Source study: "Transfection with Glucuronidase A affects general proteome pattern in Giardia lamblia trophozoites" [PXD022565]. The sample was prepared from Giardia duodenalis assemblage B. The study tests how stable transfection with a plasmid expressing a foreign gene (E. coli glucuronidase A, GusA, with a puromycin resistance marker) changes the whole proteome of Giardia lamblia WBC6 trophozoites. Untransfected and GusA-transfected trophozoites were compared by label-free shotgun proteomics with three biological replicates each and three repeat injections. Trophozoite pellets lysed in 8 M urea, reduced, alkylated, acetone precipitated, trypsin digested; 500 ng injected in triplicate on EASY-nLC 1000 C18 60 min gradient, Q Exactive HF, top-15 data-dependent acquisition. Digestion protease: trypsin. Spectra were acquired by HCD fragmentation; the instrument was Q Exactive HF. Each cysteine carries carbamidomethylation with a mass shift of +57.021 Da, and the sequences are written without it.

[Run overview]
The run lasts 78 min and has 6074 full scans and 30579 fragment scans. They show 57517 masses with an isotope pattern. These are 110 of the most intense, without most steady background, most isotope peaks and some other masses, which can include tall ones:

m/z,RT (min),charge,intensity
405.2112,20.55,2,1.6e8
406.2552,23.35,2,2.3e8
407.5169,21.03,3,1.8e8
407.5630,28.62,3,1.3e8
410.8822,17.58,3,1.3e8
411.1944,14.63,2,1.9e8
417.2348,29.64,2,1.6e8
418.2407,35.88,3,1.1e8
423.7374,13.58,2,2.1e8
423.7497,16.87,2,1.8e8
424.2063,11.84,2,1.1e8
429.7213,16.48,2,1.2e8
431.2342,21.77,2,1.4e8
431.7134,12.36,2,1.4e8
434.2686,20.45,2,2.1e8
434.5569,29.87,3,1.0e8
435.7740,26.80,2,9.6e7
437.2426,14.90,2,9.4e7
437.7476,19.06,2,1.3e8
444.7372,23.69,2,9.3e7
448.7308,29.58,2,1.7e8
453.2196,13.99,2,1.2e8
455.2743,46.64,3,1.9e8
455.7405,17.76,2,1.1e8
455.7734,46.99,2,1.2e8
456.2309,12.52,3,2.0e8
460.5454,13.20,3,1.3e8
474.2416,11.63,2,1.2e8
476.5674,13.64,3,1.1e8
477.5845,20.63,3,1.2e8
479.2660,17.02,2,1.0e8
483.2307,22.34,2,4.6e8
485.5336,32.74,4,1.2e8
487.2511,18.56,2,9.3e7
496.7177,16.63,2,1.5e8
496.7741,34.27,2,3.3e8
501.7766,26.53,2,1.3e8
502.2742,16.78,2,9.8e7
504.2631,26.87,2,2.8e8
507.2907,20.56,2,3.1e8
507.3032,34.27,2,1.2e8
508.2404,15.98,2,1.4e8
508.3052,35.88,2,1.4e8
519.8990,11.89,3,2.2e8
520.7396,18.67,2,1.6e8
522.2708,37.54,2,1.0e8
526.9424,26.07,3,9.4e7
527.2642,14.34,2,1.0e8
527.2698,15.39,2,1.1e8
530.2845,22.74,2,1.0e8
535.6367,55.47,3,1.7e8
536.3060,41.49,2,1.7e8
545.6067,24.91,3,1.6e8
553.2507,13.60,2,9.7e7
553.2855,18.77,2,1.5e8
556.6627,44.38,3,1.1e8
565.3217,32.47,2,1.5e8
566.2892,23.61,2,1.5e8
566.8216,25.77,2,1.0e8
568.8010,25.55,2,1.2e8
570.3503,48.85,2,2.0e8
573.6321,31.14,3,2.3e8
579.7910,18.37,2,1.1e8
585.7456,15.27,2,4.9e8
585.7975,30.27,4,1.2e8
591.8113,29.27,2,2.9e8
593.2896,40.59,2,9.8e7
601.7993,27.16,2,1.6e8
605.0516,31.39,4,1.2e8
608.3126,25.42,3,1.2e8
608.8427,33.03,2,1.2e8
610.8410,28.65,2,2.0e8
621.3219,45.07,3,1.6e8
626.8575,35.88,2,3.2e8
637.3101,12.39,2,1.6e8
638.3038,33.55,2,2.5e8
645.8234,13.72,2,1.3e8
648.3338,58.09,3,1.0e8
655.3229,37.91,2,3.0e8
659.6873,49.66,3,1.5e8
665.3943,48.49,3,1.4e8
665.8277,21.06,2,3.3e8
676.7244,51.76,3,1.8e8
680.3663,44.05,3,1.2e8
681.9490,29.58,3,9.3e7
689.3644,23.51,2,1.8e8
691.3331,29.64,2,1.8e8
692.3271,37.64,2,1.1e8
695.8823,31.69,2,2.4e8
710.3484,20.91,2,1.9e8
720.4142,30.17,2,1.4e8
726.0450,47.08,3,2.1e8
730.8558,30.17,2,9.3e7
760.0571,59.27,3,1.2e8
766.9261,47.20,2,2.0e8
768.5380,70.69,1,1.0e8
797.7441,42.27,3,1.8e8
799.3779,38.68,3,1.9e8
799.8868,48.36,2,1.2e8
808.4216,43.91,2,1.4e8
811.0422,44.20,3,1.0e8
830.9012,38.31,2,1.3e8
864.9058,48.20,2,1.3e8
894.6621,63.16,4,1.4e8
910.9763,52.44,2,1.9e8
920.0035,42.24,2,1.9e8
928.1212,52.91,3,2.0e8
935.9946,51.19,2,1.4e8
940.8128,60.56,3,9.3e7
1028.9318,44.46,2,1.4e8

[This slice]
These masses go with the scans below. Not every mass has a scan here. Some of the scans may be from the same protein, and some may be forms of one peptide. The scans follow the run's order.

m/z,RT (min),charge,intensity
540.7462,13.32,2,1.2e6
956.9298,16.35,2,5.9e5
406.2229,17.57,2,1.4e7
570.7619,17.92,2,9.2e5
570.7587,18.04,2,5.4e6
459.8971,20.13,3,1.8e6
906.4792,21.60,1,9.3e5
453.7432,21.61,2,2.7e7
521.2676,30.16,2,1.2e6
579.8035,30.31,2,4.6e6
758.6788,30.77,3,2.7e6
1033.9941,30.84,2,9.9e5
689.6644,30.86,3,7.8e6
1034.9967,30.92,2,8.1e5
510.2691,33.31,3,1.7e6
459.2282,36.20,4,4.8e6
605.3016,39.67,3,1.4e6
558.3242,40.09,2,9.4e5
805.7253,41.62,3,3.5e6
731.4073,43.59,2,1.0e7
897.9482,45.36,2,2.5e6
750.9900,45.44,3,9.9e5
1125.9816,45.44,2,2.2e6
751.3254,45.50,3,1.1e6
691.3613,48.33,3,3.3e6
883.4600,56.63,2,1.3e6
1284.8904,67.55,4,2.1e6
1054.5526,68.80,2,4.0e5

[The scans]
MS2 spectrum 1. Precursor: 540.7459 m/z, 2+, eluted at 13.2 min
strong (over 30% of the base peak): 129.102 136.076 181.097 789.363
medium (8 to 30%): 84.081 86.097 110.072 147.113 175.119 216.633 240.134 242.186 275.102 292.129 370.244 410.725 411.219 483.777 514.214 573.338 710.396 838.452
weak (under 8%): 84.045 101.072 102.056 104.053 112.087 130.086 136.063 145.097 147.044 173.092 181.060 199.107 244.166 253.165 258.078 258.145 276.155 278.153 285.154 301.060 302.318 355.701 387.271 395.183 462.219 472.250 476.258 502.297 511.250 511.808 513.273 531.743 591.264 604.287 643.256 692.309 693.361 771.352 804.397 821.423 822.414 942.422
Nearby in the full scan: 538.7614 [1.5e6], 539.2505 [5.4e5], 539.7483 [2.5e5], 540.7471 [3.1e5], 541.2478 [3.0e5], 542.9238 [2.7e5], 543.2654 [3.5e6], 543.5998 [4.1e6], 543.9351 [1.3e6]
Peak annotations:
* 147.113 = y1
* 276.155 = y2
* 462.219 = y4
* 591.264 = y5
* 692.309 = y6
* 789.363 = y7
* 395.183 = y7(2+)
* 292.129 = b2
* 129.102 = y1-18
* 130.086 = y1-17
* 258.145 = y2-18
* 771.352 = y7-18
* 275.102 = b2-17
* 531.743 = precursor-18(2+)
* 514.214 = int. PTEAD
* 643.256 = int. PTEADE
* 84.045 = Imm-E-18
* 84.081 = Imm-K-17
* 101.072 = Imm-Q
* 102.056 = Imm-E
* 136.076 = Imm-Y
Hits: {"YQPTEADEK": 0.99}
Probable co-eluting peptide: LKQHADVIR, charge 2, m/z 540.32; its peaks: y1 175.119, b2 242.186, b3 370.244, y3 387.271, y4 502.297, y5 573.338, y6 710.396, y7 838.452

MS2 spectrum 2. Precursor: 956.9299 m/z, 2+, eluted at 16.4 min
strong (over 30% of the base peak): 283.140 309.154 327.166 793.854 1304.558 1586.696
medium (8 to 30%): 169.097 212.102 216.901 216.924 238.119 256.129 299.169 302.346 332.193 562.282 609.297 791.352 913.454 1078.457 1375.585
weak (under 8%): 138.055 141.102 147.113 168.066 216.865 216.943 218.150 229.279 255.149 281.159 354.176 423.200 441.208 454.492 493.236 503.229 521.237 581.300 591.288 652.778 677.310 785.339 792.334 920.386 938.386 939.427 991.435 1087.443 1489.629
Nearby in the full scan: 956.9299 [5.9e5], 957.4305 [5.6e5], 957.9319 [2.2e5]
Peak annotations:
* 147.113 = y1
* 218.150 = y2
* 332.193 = y3
* 562.282 = y5
* 677.310 = y6
* 791.352 = y8
* 920.386 = y9
* 991.435 = y10
* 1078.457 = y11
* 1304.558 = y13
* 652.778 = y13(2+)
* 1375.585 = y14
* 1489.629 = y15
* 1586.696 = y16
* 793.854 = y16(2+)
* 169.097 = b2
* 256.129 = b3
* 327.166 = b4
* 609.297 = b7
* 785.339 = y16-17(2+)
* 238.119 = b3-18
* 309.154 = b4-18
* 521.237 = b6-17
* 591.288 = b7-18
* 141.102 = a2
* 299.169 = a4
* 581.300 = a7
* 212.102 = int. PN
* 283.140 = int. APN
* 354.176 = int. APNA
Hits: {"PASAPNAPESAEGGDTENAK": 0.99}

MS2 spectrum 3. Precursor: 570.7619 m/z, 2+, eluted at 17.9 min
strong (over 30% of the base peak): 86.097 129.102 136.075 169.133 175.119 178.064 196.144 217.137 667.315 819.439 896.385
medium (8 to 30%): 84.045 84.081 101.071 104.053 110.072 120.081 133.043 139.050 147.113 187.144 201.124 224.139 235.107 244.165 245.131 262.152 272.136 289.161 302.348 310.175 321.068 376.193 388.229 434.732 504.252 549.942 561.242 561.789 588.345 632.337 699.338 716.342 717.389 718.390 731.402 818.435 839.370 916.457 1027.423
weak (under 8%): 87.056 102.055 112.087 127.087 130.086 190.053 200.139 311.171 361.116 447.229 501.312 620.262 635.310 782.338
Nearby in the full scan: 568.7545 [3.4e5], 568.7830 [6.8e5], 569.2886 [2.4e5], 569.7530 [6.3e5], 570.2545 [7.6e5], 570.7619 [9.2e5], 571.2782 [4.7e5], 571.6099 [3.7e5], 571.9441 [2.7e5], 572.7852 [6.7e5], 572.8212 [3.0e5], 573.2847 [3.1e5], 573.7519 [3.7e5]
Peak annotations:
* 175.119 = y1
* 289.161 = y2
* 376.193 = y3
* 447.229 = y4
* 504.252 = y5
* 667.315 = y6
* 782.338 = y7
* 839.370 = y8
* 896.385 = y9
* 1027.423 = y10
* 245.131 = b2
* 272.136 = y2-17
* 217.137 = a2
* 361.116 = int. MGGD
* 86.097 = Imm-L/I
* 87.056 = Imm-N
* 104.053 = Imm-M
* 112.087 = Imm-R-17
* 136.075 = Imm-Y
Hits: {"IMGGDYGASNR": 0.90}

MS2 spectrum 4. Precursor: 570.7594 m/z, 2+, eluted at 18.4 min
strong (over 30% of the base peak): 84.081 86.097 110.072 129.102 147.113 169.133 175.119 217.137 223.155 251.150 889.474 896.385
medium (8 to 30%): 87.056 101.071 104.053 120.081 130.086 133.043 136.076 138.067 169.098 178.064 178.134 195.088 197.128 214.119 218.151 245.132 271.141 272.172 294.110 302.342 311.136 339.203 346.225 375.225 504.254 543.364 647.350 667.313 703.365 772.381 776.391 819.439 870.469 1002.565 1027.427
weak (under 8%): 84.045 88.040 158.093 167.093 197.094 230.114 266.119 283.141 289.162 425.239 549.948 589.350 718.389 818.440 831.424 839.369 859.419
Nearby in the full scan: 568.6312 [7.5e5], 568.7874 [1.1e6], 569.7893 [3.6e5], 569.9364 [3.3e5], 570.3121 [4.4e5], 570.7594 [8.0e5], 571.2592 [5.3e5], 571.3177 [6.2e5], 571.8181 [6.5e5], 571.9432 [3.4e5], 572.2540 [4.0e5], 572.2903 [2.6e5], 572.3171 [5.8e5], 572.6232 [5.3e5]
The same precursor as scan 3 and at about the same time. Shared peaks include that scan's b2, y1, y2, y5, y6, y8, y9 and y10.
Peak annotations:
* 175.119 = y1
* 289.162 = y2
* 504.254 = y5
* 667.313 = y6
* 839.369 = y8
* 896.385 = y9
* 1027.427 = y10
* 245.132 = b2
* 158.093 = y1-17
* 217.137 = a2
* 86.097 = Imm-L/I
* 87.056 = Imm-N
* 88.040 = Imm-D
* 104.053 = Imm-M
* 136.076 = Imm-Y
Hits: {"IMGGDYGASNR": 0.99}

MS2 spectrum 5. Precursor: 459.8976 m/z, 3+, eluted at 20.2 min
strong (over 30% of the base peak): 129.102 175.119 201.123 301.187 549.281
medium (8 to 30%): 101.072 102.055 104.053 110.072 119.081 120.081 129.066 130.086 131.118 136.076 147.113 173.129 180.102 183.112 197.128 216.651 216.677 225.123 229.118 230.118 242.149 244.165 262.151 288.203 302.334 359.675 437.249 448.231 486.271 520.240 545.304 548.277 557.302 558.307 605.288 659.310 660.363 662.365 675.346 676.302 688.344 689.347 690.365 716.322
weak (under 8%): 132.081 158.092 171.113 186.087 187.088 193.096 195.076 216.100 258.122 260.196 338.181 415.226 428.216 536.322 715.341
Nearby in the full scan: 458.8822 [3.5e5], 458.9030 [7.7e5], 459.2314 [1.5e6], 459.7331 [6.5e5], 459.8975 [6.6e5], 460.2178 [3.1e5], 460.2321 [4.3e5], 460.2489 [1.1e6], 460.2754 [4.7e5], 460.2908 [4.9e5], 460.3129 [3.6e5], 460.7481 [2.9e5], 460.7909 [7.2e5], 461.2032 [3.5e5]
Peak annotations:
* 175.119 = y1
* 288.203 = y2
* 448.231 = y3
* 549.281 = y4
* 662.365 = y5
* 716.322 = b7
* 158.092 = y1-17
* 689.347 = precursor(2+)
* 101.072 = Imm-Q
* 102.055 = Imm-E
Hits: {"KGSEEGQLTCLR": 0.90}
Probable co-eluting peptide: DLMAANPGK, charge 2, m/z 458.73; its peaks: y1 147.113, b2 229.118, y3 301.187, y5 486.271, y6 557.302, y7 688.344

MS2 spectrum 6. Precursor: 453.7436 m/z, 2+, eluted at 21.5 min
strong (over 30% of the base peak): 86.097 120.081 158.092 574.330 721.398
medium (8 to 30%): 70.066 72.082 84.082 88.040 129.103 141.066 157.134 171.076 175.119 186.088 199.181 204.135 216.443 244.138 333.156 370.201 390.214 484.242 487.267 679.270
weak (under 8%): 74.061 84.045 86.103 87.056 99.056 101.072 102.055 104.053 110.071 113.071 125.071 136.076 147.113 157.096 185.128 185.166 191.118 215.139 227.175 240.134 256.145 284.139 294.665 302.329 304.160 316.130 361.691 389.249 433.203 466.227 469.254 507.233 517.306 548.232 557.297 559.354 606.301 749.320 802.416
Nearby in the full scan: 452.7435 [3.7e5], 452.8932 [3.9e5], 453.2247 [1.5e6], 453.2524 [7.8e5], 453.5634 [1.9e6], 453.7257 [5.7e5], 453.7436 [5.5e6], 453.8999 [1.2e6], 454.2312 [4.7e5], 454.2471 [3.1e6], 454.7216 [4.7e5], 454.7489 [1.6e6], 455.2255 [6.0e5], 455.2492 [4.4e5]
Peak annotations:
* 175.119 = y1
* 389.249 = y3
* 517.306 = y4
* 574.330 = y5
* 721.398 = y6
* 186.088 = b2
* 333.156 = b3
* 557.297 = y5-17
* 316.130 = b3-17
* 87.056 = a1
* 158.092 = a2
* 215.139 = int. TL
* 74.061 = Imm-T
* 84.045 = Imm-Q-17
* 86.097 = Imm-L/I
* 101.072 = Imm-Q
* 120.081 = Imm-F
Hits: {"NAFGQTLR": 0.99}

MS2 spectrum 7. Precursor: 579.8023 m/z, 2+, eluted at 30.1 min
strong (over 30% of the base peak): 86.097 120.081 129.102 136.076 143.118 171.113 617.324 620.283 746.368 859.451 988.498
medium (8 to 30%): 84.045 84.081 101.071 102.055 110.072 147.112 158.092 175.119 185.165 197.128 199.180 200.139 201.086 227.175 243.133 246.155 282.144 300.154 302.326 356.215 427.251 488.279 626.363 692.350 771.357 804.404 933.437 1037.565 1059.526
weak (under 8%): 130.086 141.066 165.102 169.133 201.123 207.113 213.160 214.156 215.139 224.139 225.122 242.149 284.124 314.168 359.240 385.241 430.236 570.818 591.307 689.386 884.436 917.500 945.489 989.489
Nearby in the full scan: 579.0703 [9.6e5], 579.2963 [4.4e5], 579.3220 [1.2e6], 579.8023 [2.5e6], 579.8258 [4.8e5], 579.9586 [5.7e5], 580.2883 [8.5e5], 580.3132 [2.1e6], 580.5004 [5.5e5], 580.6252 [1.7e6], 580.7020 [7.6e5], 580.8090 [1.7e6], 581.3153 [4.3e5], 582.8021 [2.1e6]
Peak annotations:
* 175.119 = y1
* 246.155 = y2
* 359.240 = y3
* 488.279 = y4
* 617.324 = y5
* 746.368 = y6
* 859.451 = y7
* 988.498 = y8
* 1059.526 = y9
* 171.113 = b2
* 300.154 = b3
* 158.092 = y1-17
* 282.144 = b3-18
* 143.118 = a2
* 201.086 = int. AE
* 215.139 = int. EL-28
* 225.122 = int. EL-18
* 243.133 = int. EL
* 314.168 = int. AEL
* 84.045 = Imm-E-18
* 86.097 = Imm-L/I
* 102.055 = Imm-E
Hits: {"VAELEEELAR": 0.99}

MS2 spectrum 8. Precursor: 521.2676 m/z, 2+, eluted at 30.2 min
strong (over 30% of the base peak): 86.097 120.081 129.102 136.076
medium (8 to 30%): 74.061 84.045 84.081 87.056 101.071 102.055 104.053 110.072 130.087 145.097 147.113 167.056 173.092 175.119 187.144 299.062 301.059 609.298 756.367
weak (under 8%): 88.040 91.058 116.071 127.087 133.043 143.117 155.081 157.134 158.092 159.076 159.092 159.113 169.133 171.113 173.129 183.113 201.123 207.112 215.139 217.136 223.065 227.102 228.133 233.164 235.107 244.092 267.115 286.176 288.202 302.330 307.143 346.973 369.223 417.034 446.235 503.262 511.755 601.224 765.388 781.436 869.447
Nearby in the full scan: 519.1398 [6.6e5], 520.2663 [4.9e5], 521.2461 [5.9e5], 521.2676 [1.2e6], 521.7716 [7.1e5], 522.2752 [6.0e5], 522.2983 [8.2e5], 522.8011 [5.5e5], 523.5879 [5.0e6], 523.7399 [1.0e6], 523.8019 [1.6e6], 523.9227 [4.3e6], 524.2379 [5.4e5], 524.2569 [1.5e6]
Peak annotations:
* 175.119 = y1
* 446.235 = y4
* 609.298 = y5
* 756.367 = y6
* 869.447 = y7
* 173.092 = b2
* 286.176 = b3
* 158.092 = y1-17
* 155.081 = b2-18
* 74.061 = a1
* 145.097 = a2
* 84.045 = Imm-E-18
* 86.097 = Imm-L/I
* 102.055 = Imm-E
* 120.081 = Imm-F
* 136.076 = Imm-Y
Hits: {"TALFYAAER": 0.90}

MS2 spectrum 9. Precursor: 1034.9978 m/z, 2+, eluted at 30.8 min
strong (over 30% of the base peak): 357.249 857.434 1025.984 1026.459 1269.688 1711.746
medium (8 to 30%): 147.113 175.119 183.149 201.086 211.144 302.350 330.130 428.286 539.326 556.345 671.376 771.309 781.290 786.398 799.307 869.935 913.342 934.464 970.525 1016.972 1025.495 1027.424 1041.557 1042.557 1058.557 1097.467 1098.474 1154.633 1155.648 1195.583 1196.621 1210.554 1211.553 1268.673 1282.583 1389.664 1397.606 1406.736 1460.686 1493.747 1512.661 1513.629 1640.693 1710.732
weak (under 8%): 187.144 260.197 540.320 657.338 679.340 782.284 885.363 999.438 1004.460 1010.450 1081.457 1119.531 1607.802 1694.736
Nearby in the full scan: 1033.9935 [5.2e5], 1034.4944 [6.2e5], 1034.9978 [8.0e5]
Peak annotations:
* 147.113 = y1
* 260.197 = y2
* 357.249 = y3
* 428.286 = y4
* 556.345 = y5
* 671.376 = y6
* 786.398 = y7
* 857.434 = y8
* 970.525 = y9
* 1041.557 = y10
* 1154.633 = y11
* 1268.673 = y12
* 201.086 = b2
* 330.130 = b3
* 799.307 = b7
* 913.342 = b8
* 1097.467 = b10
* 1210.554 = b11
* 1710.732 = b16
* 781.290 = b7-18
* 782.284 = b7-17
* 771.309 = a7
* 183.149 = int. PI-28
* 211.144 = int. PI
* 1042.557 = y10+i
* 1098.474 = b10+i
* 1211.553 = b11+i
* 1711.746 = b16+i
Hits: {"AEEMNSHNLAIADDQAPIK isolated at M+2": 0.50, "AEEMNSHN[Deamidated]LAIADDQAPIK isolated at M+1": 0.45}
A deamidated peptide is hard to tell from a heavier isotope of the unmodified one.

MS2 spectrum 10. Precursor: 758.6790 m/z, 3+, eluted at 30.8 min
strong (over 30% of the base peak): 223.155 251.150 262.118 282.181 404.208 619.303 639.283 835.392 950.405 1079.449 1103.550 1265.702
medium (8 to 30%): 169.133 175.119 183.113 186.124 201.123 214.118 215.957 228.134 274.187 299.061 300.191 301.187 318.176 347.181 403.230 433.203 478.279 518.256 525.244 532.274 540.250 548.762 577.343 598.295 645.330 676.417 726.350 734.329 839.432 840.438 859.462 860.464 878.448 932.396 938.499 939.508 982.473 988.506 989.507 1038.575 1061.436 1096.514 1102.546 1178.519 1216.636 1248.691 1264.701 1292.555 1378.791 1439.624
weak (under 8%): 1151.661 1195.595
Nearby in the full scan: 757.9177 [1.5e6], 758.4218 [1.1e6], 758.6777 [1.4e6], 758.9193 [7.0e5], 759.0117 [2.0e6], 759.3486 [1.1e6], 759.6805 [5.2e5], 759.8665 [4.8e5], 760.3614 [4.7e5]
Peak annotations:
* 175.119 = y1
* 274.187 = y2
* 403.230 = y3
* 518.256 = y4
* 619.303 = y5
* 734.329 = y6
* 950.405 = y8
* 1079.449 = y9
* 1178.519 = y10
* 1292.555 = y11
* 1439.624 = y12
* 525.244 = b5
* 639.283 = b6
* 982.473 = b9
* 1096.514 = b10
* 548.762 = b10(2+)
* 598.295 = b11(2+)
* 932.396 = y8-18
* 1061.436 = y9-18
* 540.250 = b10-17(2+)
* 186.124 = int. NV-28
* 214.118 = int. NV
* 262.118 = int. FN
Hits: {"TGQTHNPVFNVEDTDTDEVR": 0.99}

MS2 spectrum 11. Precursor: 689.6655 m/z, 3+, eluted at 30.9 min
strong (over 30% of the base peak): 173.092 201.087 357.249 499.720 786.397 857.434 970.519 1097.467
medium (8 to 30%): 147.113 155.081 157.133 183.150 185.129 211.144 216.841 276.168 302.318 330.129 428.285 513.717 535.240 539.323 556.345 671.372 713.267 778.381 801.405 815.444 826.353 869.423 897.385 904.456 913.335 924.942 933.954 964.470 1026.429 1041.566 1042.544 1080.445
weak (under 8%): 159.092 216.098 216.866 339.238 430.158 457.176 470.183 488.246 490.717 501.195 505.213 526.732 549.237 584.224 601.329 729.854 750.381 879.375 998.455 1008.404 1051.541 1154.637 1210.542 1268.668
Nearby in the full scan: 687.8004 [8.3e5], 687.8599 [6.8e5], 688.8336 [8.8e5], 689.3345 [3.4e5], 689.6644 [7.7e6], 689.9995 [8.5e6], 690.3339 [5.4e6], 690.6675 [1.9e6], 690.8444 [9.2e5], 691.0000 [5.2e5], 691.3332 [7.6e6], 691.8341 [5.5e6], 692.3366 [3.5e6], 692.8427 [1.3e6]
Peak annotations:
* 147.113 = y1
* 357.249 = y3
* 428.285 = y4
* 556.345 = y5
* 671.372 = y6
* 786.397 = y7
* 857.434 = y8
* 970.519 = y9
* 1041.566 = y10
* 1154.637 = y11
* 1268.668 = y12
* 869.423 = y16(2+)
* 933.954 = y17(2+)
* 201.087 = b2
* 330.129 = b3
* 913.335 = b8
* 457.176 = b8(2+)
* 1026.429 = b9
* 513.717 = b9(2+)
* 1097.467 = b10
* 549.237 = b10(2+)
* 1210.542 = b11
* 339.238 = y3-18
* 539.323 = y5-17
* 924.942 = y17-18(2+)
* 1080.445 = b10-17
* 173.092 = a2
* 183.150 = int. PI-28
* 211.144 = int. PI
* 430.158 = int. ADDQ
* 470.183 = int. MNSH
Hits: {"AEEMNSHNLAIADDQAPIK": 0.99}
Probable co-eluting peptide: LATEYAELPDTR, charge 2, m/z 689.85; its peaks: b2 185.129, y2 276.168, y4 488.246, y5 601.329, y7 801.405, y8 964.470

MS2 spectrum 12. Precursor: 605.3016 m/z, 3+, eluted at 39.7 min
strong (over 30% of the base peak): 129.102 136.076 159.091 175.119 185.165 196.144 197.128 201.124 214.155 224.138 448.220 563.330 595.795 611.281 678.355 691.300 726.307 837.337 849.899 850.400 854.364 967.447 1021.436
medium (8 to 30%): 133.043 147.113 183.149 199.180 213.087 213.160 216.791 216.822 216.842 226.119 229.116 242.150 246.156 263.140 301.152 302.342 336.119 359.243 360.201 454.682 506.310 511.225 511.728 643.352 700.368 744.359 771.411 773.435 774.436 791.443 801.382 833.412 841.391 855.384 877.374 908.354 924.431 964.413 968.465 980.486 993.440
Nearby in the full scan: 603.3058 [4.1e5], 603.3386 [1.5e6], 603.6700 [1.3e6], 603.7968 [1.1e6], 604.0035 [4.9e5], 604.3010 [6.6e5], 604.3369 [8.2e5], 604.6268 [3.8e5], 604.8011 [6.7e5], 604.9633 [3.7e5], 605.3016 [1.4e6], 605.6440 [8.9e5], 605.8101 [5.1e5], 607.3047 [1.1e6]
Peak annotations:
* 175.119 = y1
* 246.156 = y2
* 359.243 = y3
* 506.310 = y4
* 563.330 = y5
* 678.355 = y6
* 791.443 = y7
* 801.382 = y13(2+)
* 849.899 = y14(2+)
* 1021.436 = b8
* 511.225 = b8(2+)
* 773.435 = y7-18
* 841.391 = y14-17(2+)
* 183.149 = a2
* 993.440 = a8
* 133.043 = Imm-C(cam)
* 136.076 = Imm-Y
* 511.728 = b8(2+)+i
* 774.436 = y7-18+i
* 850.400 = y14(2+)+i
Hits: {"LPDRYSCELDGFIAR isolated at M+2": 0.99}

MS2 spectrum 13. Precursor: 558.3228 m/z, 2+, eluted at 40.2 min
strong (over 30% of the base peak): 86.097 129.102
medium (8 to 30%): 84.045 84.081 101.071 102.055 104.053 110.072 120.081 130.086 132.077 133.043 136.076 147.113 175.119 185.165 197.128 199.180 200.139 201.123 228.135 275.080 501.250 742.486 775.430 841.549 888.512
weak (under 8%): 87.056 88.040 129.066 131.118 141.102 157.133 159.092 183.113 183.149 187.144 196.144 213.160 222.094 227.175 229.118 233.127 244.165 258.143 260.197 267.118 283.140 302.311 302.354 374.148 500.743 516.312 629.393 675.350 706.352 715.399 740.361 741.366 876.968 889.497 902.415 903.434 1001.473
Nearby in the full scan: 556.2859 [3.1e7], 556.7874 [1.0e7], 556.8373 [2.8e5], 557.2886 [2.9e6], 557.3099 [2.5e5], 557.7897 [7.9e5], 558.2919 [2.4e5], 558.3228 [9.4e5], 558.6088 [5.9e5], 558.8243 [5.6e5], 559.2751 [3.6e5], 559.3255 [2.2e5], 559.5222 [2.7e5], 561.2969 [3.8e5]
Peak annotations:
* 175.119 = y1
* 775.430 = y7
* 888.512 = y8
* 228.135 = b2
* 87.056 = a1
* 200.139 = a2
* 84.045 = Imm-E-18
* 86.097 = Imm-L/I
* 102.055 = Imm-E
Hits: {"NLLSSAELIR": 0.90}

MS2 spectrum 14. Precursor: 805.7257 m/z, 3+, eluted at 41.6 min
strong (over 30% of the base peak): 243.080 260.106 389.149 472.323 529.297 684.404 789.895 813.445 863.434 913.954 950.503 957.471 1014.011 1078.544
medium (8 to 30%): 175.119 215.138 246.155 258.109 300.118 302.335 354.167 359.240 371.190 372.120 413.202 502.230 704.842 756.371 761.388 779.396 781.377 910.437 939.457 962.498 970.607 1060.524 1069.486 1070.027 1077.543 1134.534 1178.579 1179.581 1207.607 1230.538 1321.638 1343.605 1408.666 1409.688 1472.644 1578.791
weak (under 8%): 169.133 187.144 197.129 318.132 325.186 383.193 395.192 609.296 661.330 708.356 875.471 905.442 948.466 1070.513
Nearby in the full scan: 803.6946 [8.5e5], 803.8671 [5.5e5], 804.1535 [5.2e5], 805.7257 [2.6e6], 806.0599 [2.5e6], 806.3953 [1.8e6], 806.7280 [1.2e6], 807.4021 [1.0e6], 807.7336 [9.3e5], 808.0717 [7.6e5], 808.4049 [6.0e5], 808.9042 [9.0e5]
Peak annotations:
* 175.119 = y1
* 246.155 = y2
* 359.240 = y3
* 472.323 = y4
* 684.404 = y6
* 813.445 = y7
* 950.503 = y8
* 1207.607 = y10
* 1321.638 = y11
* 661.330 = y11(2+)
* 1408.666 = y12
* 704.842 = y12(2+)
* 761.388 = y13(2+)
* 1578.791 = y14
* 789.895 = y14(2+)
* 863.434 = y15(2+)
* 913.954 = y16(2+)
* 957.471 = y17(2+)
* 1014.011 = y18(2+)
* 260.106 = b2
* 389.149 = b3
* 502.230 = b4
* 781.377 = y14-17(2+)
* 905.442 = y16-17(2+)
* 948.466 = y17-18(2+)
* 1070.027 = y19-17(2+)
* 243.080 = b2-17
* 372.120 = b3-17
* 258.109 = int. QE
* 371.190 = int. QEL
Hits: {"MQELSTFGLSNEQHEPDLIAR": 0.99}

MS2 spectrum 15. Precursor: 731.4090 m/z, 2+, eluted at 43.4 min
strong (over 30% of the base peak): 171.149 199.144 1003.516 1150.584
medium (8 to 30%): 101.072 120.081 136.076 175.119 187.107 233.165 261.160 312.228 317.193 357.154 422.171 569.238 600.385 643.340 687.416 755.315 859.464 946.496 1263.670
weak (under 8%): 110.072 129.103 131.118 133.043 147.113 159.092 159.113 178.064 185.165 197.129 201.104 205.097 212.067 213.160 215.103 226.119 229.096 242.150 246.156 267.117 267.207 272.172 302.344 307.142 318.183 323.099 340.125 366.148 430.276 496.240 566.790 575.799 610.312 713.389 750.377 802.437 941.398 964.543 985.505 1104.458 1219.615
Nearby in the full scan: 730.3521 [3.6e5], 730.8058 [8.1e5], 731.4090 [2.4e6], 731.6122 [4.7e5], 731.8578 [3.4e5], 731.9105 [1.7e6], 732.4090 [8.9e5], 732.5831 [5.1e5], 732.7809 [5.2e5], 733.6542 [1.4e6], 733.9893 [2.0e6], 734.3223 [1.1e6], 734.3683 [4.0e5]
Peak annotations:
* 175.119 = y1
* 246.156 = y2
* 317.193 = y3
* 430.276 = y4
* 600.385 = y6
* 687.416 = y7
* 802.437 = y8
* 859.464 = y9
* 946.496 = y10
* 1003.516 = y11
* 1150.584 = y12
* 575.799 = y12(2+)
* 1263.670 = y13
* 199.144 = b2
* 312.228 = b3
* 985.505 = y11-18
* 566.790 = y12-18(2+)
* 171.149 = a2
* 185.165 = int. VI-28
* 205.097 = int. FG
* 213.160 = int. VI
* 233.165 = int. IF-28
* 261.160 = int. IF
* 318.183 = int. IFG
* 120.081 = Imm-F
Hits: {"VVIFGSGDSGLLAAR": 0.99}

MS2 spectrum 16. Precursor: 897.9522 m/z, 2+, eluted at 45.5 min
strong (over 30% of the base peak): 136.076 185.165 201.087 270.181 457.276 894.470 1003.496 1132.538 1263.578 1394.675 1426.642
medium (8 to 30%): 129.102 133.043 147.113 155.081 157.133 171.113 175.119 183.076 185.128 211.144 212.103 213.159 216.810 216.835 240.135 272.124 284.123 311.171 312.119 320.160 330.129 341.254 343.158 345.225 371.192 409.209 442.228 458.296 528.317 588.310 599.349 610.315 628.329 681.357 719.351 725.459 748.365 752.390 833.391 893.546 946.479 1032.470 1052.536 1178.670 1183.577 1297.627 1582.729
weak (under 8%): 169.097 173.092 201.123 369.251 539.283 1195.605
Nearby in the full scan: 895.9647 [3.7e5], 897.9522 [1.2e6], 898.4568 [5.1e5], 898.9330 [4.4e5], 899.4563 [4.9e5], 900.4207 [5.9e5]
Peak annotations:
* 175.119 = y1
* 345.225 = y3
* 588.310 = y5
* 719.351 = y6
* 833.391 = y7
* 946.479 = y8
* 1003.496 = y9
* 1132.538 = y10
* 1263.578 = y11
* 1426.642 = y12
* 1582.729 = y14
* 213.159 = b2
* 270.181 = b3
* 369.251 = b4
* 185.165 = a2
* 341.254 = a4
* 320.160 = int. GVY
* 136.076 = Imm-Y
Hits: {"VIGVYMEGLNMNEGIR": 0.90}
Probable co-eluting peptide: EAEAPNMGTPGAFLFDK, charge 2, m/z 897.92; its peaks: y1 147.113, b2 201.087, b3 330.129, y3 409.209, y8 894.470, y10 1052.536, y11 1183.577, y12 1297.627, y13 1394.675

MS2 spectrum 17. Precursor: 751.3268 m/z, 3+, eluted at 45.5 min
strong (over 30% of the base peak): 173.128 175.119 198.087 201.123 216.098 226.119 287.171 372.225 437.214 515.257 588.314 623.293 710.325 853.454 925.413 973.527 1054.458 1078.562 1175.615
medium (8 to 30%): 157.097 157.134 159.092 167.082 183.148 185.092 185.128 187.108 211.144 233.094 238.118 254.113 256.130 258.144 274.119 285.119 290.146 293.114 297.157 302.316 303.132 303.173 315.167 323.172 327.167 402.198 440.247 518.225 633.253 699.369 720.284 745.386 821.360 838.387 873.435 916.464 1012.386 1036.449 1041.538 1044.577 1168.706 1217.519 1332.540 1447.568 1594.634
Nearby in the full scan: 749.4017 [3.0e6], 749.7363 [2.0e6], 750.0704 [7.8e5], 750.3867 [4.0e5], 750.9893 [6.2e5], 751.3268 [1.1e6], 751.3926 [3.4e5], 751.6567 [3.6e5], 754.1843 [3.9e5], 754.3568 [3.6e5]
Peak annotations:
* 175.119 = y1
* 290.146 = y2
* 437.214 = y3
* 623.293 = y4
* 710.325 = y5
* 838.387 = y6
* 925.413 = y7
* 1054.458 = y8
* 1217.519 = y9
* 1332.540 = y10
* 1447.568 = y11
* 1594.634 = y12
* 216.098 = b3
* 315.167 = b4
* 402.198 = b5
* 821.360 = y6-17
* 1036.449 = y8-18
* 198.087 = b3-18
* 297.157 = b4-18
* 287.171 = a4
* 157.097 = int. SP-28
* 167.082 = int. SP-18
* 185.092 = int. SP
* 187.108 = int. VS
* 238.118 = int. PSA-18
* 256.130 = int. PSA
* 258.144 = int. SAV
* 274.119 = int. SW
* 285.119 = int. SQS-18
* 293.114 = int. YE
* 303.132 = int. SQS
* 518.225 = int. PSAFD
* 633.253 = int. PSAFDD
* 159.092 = Imm-W
Hits: {"GSAVSPSAFDDYESQSWFDR isolated at M+1": 0.99}

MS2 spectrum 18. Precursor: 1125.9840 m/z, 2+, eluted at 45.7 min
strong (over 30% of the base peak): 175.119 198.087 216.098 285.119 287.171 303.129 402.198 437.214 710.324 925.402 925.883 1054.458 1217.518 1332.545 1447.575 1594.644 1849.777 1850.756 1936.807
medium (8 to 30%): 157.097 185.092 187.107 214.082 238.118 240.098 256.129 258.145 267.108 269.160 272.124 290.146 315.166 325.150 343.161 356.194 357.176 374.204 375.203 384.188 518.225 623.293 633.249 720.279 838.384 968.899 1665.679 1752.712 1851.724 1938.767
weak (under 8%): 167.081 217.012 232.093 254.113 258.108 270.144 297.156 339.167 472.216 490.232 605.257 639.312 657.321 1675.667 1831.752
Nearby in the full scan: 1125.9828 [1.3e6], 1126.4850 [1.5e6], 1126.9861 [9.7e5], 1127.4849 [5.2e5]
Peak annotations:
* 175.119 = y1
* 290.146 = y2
* 437.214 = y3
* 623.293 = y4
* 710.324 = y5
* 838.384 = y6
* 1054.458 = y8
* 1217.518 = y9
* 1332.545 = y10
* 1447.575 = y11
* 1594.644 = y12
* 1665.679 = y13
* 1752.712 = y14
* 1849.777 = y15
* 1936.807 = y16
* 968.899 = y16(2+)
* 216.098 = b3
* 315.166 = b4
* 402.198 = b5
* 657.321 = b8
* 1831.752 = y15-18
* 198.087 = b3-18
* 297.156 = b4-18
* 384.188 = b5-18
* 639.312 = b8-18
* 287.171 = a4
* 374.204 = a5
* 157.097 = int. SP-28
* 167.081 = int. SP-18
* 185.092 = int. SP
* 187.107 = int. VS
* 238.118 = int. PSA-18
* 254.113 = int. SPS-18
* 256.129 = int. PSA
* 258.145 = int. SAV
* 272.124 = int. SPS
* 285.119 = int. SQS-18
* 303.129 = int. SQS
* 343.161 = int. SPSA
* 518.225 = int. PSAFD
* 633.249 = int. PSAFDD
Hits: {"GSAVSPSAFDDYESQSWFDR": 0.99}

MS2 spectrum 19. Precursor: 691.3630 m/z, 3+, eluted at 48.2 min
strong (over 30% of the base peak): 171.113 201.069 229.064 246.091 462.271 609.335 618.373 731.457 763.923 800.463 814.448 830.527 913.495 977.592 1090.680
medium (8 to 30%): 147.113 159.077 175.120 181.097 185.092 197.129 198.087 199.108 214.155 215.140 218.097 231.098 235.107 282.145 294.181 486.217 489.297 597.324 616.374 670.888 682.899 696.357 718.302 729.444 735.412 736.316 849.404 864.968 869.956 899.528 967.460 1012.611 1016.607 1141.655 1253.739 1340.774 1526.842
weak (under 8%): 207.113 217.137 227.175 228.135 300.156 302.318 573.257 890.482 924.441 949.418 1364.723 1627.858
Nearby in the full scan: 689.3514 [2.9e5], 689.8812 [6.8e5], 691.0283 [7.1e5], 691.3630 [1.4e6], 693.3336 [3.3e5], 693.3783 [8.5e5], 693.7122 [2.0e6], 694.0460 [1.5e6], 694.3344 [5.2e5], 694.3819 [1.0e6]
Peak annotations:
* 147.113 = y1
* 294.181 = y2
* 462.271 = y4
* 618.373 = y5
* 731.457 = y6
* 830.527 = y7
* 977.592 = y8
* 489.297 = y8(2+)
* 1090.680 = y9
* 1253.739 = y10
* 1340.774 = y11
* 670.888 = y11(2+)
* 735.412 = y12(2+)
* 1526.842 = y13
* 763.923 = y13(2+)
* 814.448 = y14(2+)
* 864.968 = y15(2+)
* 913.495 = y16(2+)
* 609.335 = y16(3+)
* 246.091 = b2
* 229.064 = b2-17
* 218.097 = a2
* 159.077 = int. TG
* 171.113 = int. PT-28
* 181.097 = int. PT-18
* 199.108 = int. PT
* 282.145 = int. PTT-18
* 300.156 = int. PTT
* 486.217 = int. PTTGE
Hits: {"MNPTTGESYIFVLRPAFK isolated at M+1": 0.99}

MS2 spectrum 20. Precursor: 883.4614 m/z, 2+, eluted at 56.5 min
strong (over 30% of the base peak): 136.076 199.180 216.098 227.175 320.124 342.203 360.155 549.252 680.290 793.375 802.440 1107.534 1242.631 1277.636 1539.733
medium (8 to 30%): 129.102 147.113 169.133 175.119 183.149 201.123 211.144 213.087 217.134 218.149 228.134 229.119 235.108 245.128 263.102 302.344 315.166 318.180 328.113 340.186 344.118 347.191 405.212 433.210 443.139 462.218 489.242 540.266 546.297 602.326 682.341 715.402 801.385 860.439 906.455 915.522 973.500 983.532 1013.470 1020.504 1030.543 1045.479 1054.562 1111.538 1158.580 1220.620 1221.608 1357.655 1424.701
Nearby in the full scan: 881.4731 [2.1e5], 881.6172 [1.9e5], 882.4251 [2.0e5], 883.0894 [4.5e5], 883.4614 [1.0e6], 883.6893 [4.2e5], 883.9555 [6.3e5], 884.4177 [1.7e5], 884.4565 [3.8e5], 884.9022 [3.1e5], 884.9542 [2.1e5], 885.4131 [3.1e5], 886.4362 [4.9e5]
Peak annotations:
* 147.113 = y1
* 218.149 = y2
* 347.191 = y3
* 462.218 = y4
* 549.252 = y5
* 680.290 = y6
* 793.375 = y7
* 906.455 = y8
* 1020.504 = y9
* 1107.534 = y10
* 1220.620 = y11
* 1277.636 = y12
* 1424.701 = y13
* 1539.733 = y14
* 227.175 = b2
* 342.203 = b3
* 546.297 = b5
* 860.439 = b8
* 129.102 = y1-18
* 201.123 = y2-17
* 199.180 = a2
* 228.134 = int. NI
* 229.119 = int. ID
* 235.108 = int. DF-28
* 263.102 = int. DF
* 315.166 = int. LSN
* 318.180 = int. FGL
* 320.124 = int. DFG
* 405.212 = int. FGLS
* 433.210 = int. IDFG
Hits: {"LIDFGLSNILMSDEAK": 0.90}

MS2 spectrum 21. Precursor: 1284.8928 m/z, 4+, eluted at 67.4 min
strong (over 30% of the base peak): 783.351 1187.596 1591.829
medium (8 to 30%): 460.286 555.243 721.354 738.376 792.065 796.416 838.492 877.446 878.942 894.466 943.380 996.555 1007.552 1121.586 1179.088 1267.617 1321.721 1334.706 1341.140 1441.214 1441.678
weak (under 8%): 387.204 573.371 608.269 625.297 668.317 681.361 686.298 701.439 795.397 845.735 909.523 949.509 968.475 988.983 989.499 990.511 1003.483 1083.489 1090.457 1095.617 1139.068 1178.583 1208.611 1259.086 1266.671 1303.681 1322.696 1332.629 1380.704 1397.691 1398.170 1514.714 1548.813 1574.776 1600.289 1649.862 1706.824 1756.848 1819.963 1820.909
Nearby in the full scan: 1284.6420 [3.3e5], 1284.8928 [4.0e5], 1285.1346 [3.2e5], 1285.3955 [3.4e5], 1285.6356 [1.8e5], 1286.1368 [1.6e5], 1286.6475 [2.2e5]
Peak annotations: none
Hits: no reliable match

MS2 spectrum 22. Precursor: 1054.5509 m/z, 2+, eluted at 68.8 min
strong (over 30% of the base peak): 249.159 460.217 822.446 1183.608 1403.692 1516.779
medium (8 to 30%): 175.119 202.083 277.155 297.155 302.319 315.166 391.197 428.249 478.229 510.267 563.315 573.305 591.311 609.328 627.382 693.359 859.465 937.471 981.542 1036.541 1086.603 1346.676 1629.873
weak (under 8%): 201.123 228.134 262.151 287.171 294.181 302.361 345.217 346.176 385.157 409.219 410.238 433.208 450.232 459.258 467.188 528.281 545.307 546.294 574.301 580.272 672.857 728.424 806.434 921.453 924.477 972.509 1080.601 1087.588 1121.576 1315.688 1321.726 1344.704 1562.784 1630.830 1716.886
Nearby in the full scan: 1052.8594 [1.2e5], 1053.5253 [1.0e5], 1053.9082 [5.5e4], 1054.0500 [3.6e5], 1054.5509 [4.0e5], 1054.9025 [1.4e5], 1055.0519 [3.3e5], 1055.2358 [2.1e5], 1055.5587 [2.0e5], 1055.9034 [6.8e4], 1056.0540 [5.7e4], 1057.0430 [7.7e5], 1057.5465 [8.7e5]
Peak annotations:
* 175.119 = y1
* 262.151 = y2
* 409.219 = y3
* 510.267 = y4
* 822.446 = y7
* 937.471 = y8
* 1036.541 = y9
* 1183.608 = y10
* 1346.676 = y11
* 1403.692 = y12
* 1516.779 = y13
* 1629.873 = y14
* 1716.886 = y15
* 972.509 = y17(2+)
* 277.155 = b2
* 391.197 = b3
* 478.229 = b4
* 591.311 = b5
* 924.477 = b8
* 806.434 = y14-18(2+)
* 460.217 = b4-18
* 573.305 = b5-18
* 249.159 = a2
* 450.232 = a4
* 563.315 = a5
* 201.123 = int. SI
* 202.083 = int. NS
* 228.134 = int. IN
* 297.155 = int. INS-18
* 315.166 = int. INS
* 428.249 = int. INSI
Hits: {"YINSIIGYFVDNVVTFSR isolated at M+1": 0.99}

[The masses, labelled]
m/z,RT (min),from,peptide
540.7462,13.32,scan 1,YQPTEADEK
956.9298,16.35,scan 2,PASAPNAPESAEGGDTENAK
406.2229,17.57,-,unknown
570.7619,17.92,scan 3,IMGGDYGASNR
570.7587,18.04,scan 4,IMGGDYGASNR
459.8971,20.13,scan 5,KGSEEGQLTCLR
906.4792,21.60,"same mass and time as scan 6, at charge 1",NAFGQTLR
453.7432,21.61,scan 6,NAFGQTLR
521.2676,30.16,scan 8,TALFYAAER
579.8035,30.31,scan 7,VAELEEELAR
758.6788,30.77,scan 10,TGQTHNPVFNVEDTDTDEVR
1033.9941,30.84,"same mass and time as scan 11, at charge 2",AEEMNSHNLAIADDQAPIK
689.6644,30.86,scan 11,AEEMNSHNLAIADDQAPIK
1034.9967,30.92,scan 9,AEEMNSHNLAIADDQAPIK isolated at M+2 (uncertain)
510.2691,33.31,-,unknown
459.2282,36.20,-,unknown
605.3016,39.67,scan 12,LPDRYSCELDGFIAR isolated at M+2
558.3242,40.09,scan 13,NLLSSAELIR
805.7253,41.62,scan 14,MQELSTFGLSNEQHEPDLIAR
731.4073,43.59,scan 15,VVIFGSGDSGLLAAR
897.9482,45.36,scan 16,VIGVYMEGLNMNEGIR
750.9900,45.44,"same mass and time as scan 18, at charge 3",GSAVSPSAFDDYESQSWFDR
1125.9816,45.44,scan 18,GSAVSPSAFDDYESQSWFDR
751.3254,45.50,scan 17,GSAVSPSAFDDYESQSWFDR isolated at M+1
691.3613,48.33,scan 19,MNPTTGESYIFVLRPAFK isolated at M+1
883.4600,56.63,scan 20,LIDFGLSNILMSDEAK
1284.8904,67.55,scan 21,unknown
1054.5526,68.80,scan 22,YINSIIGYFVDNVVTFSR isolated at M+1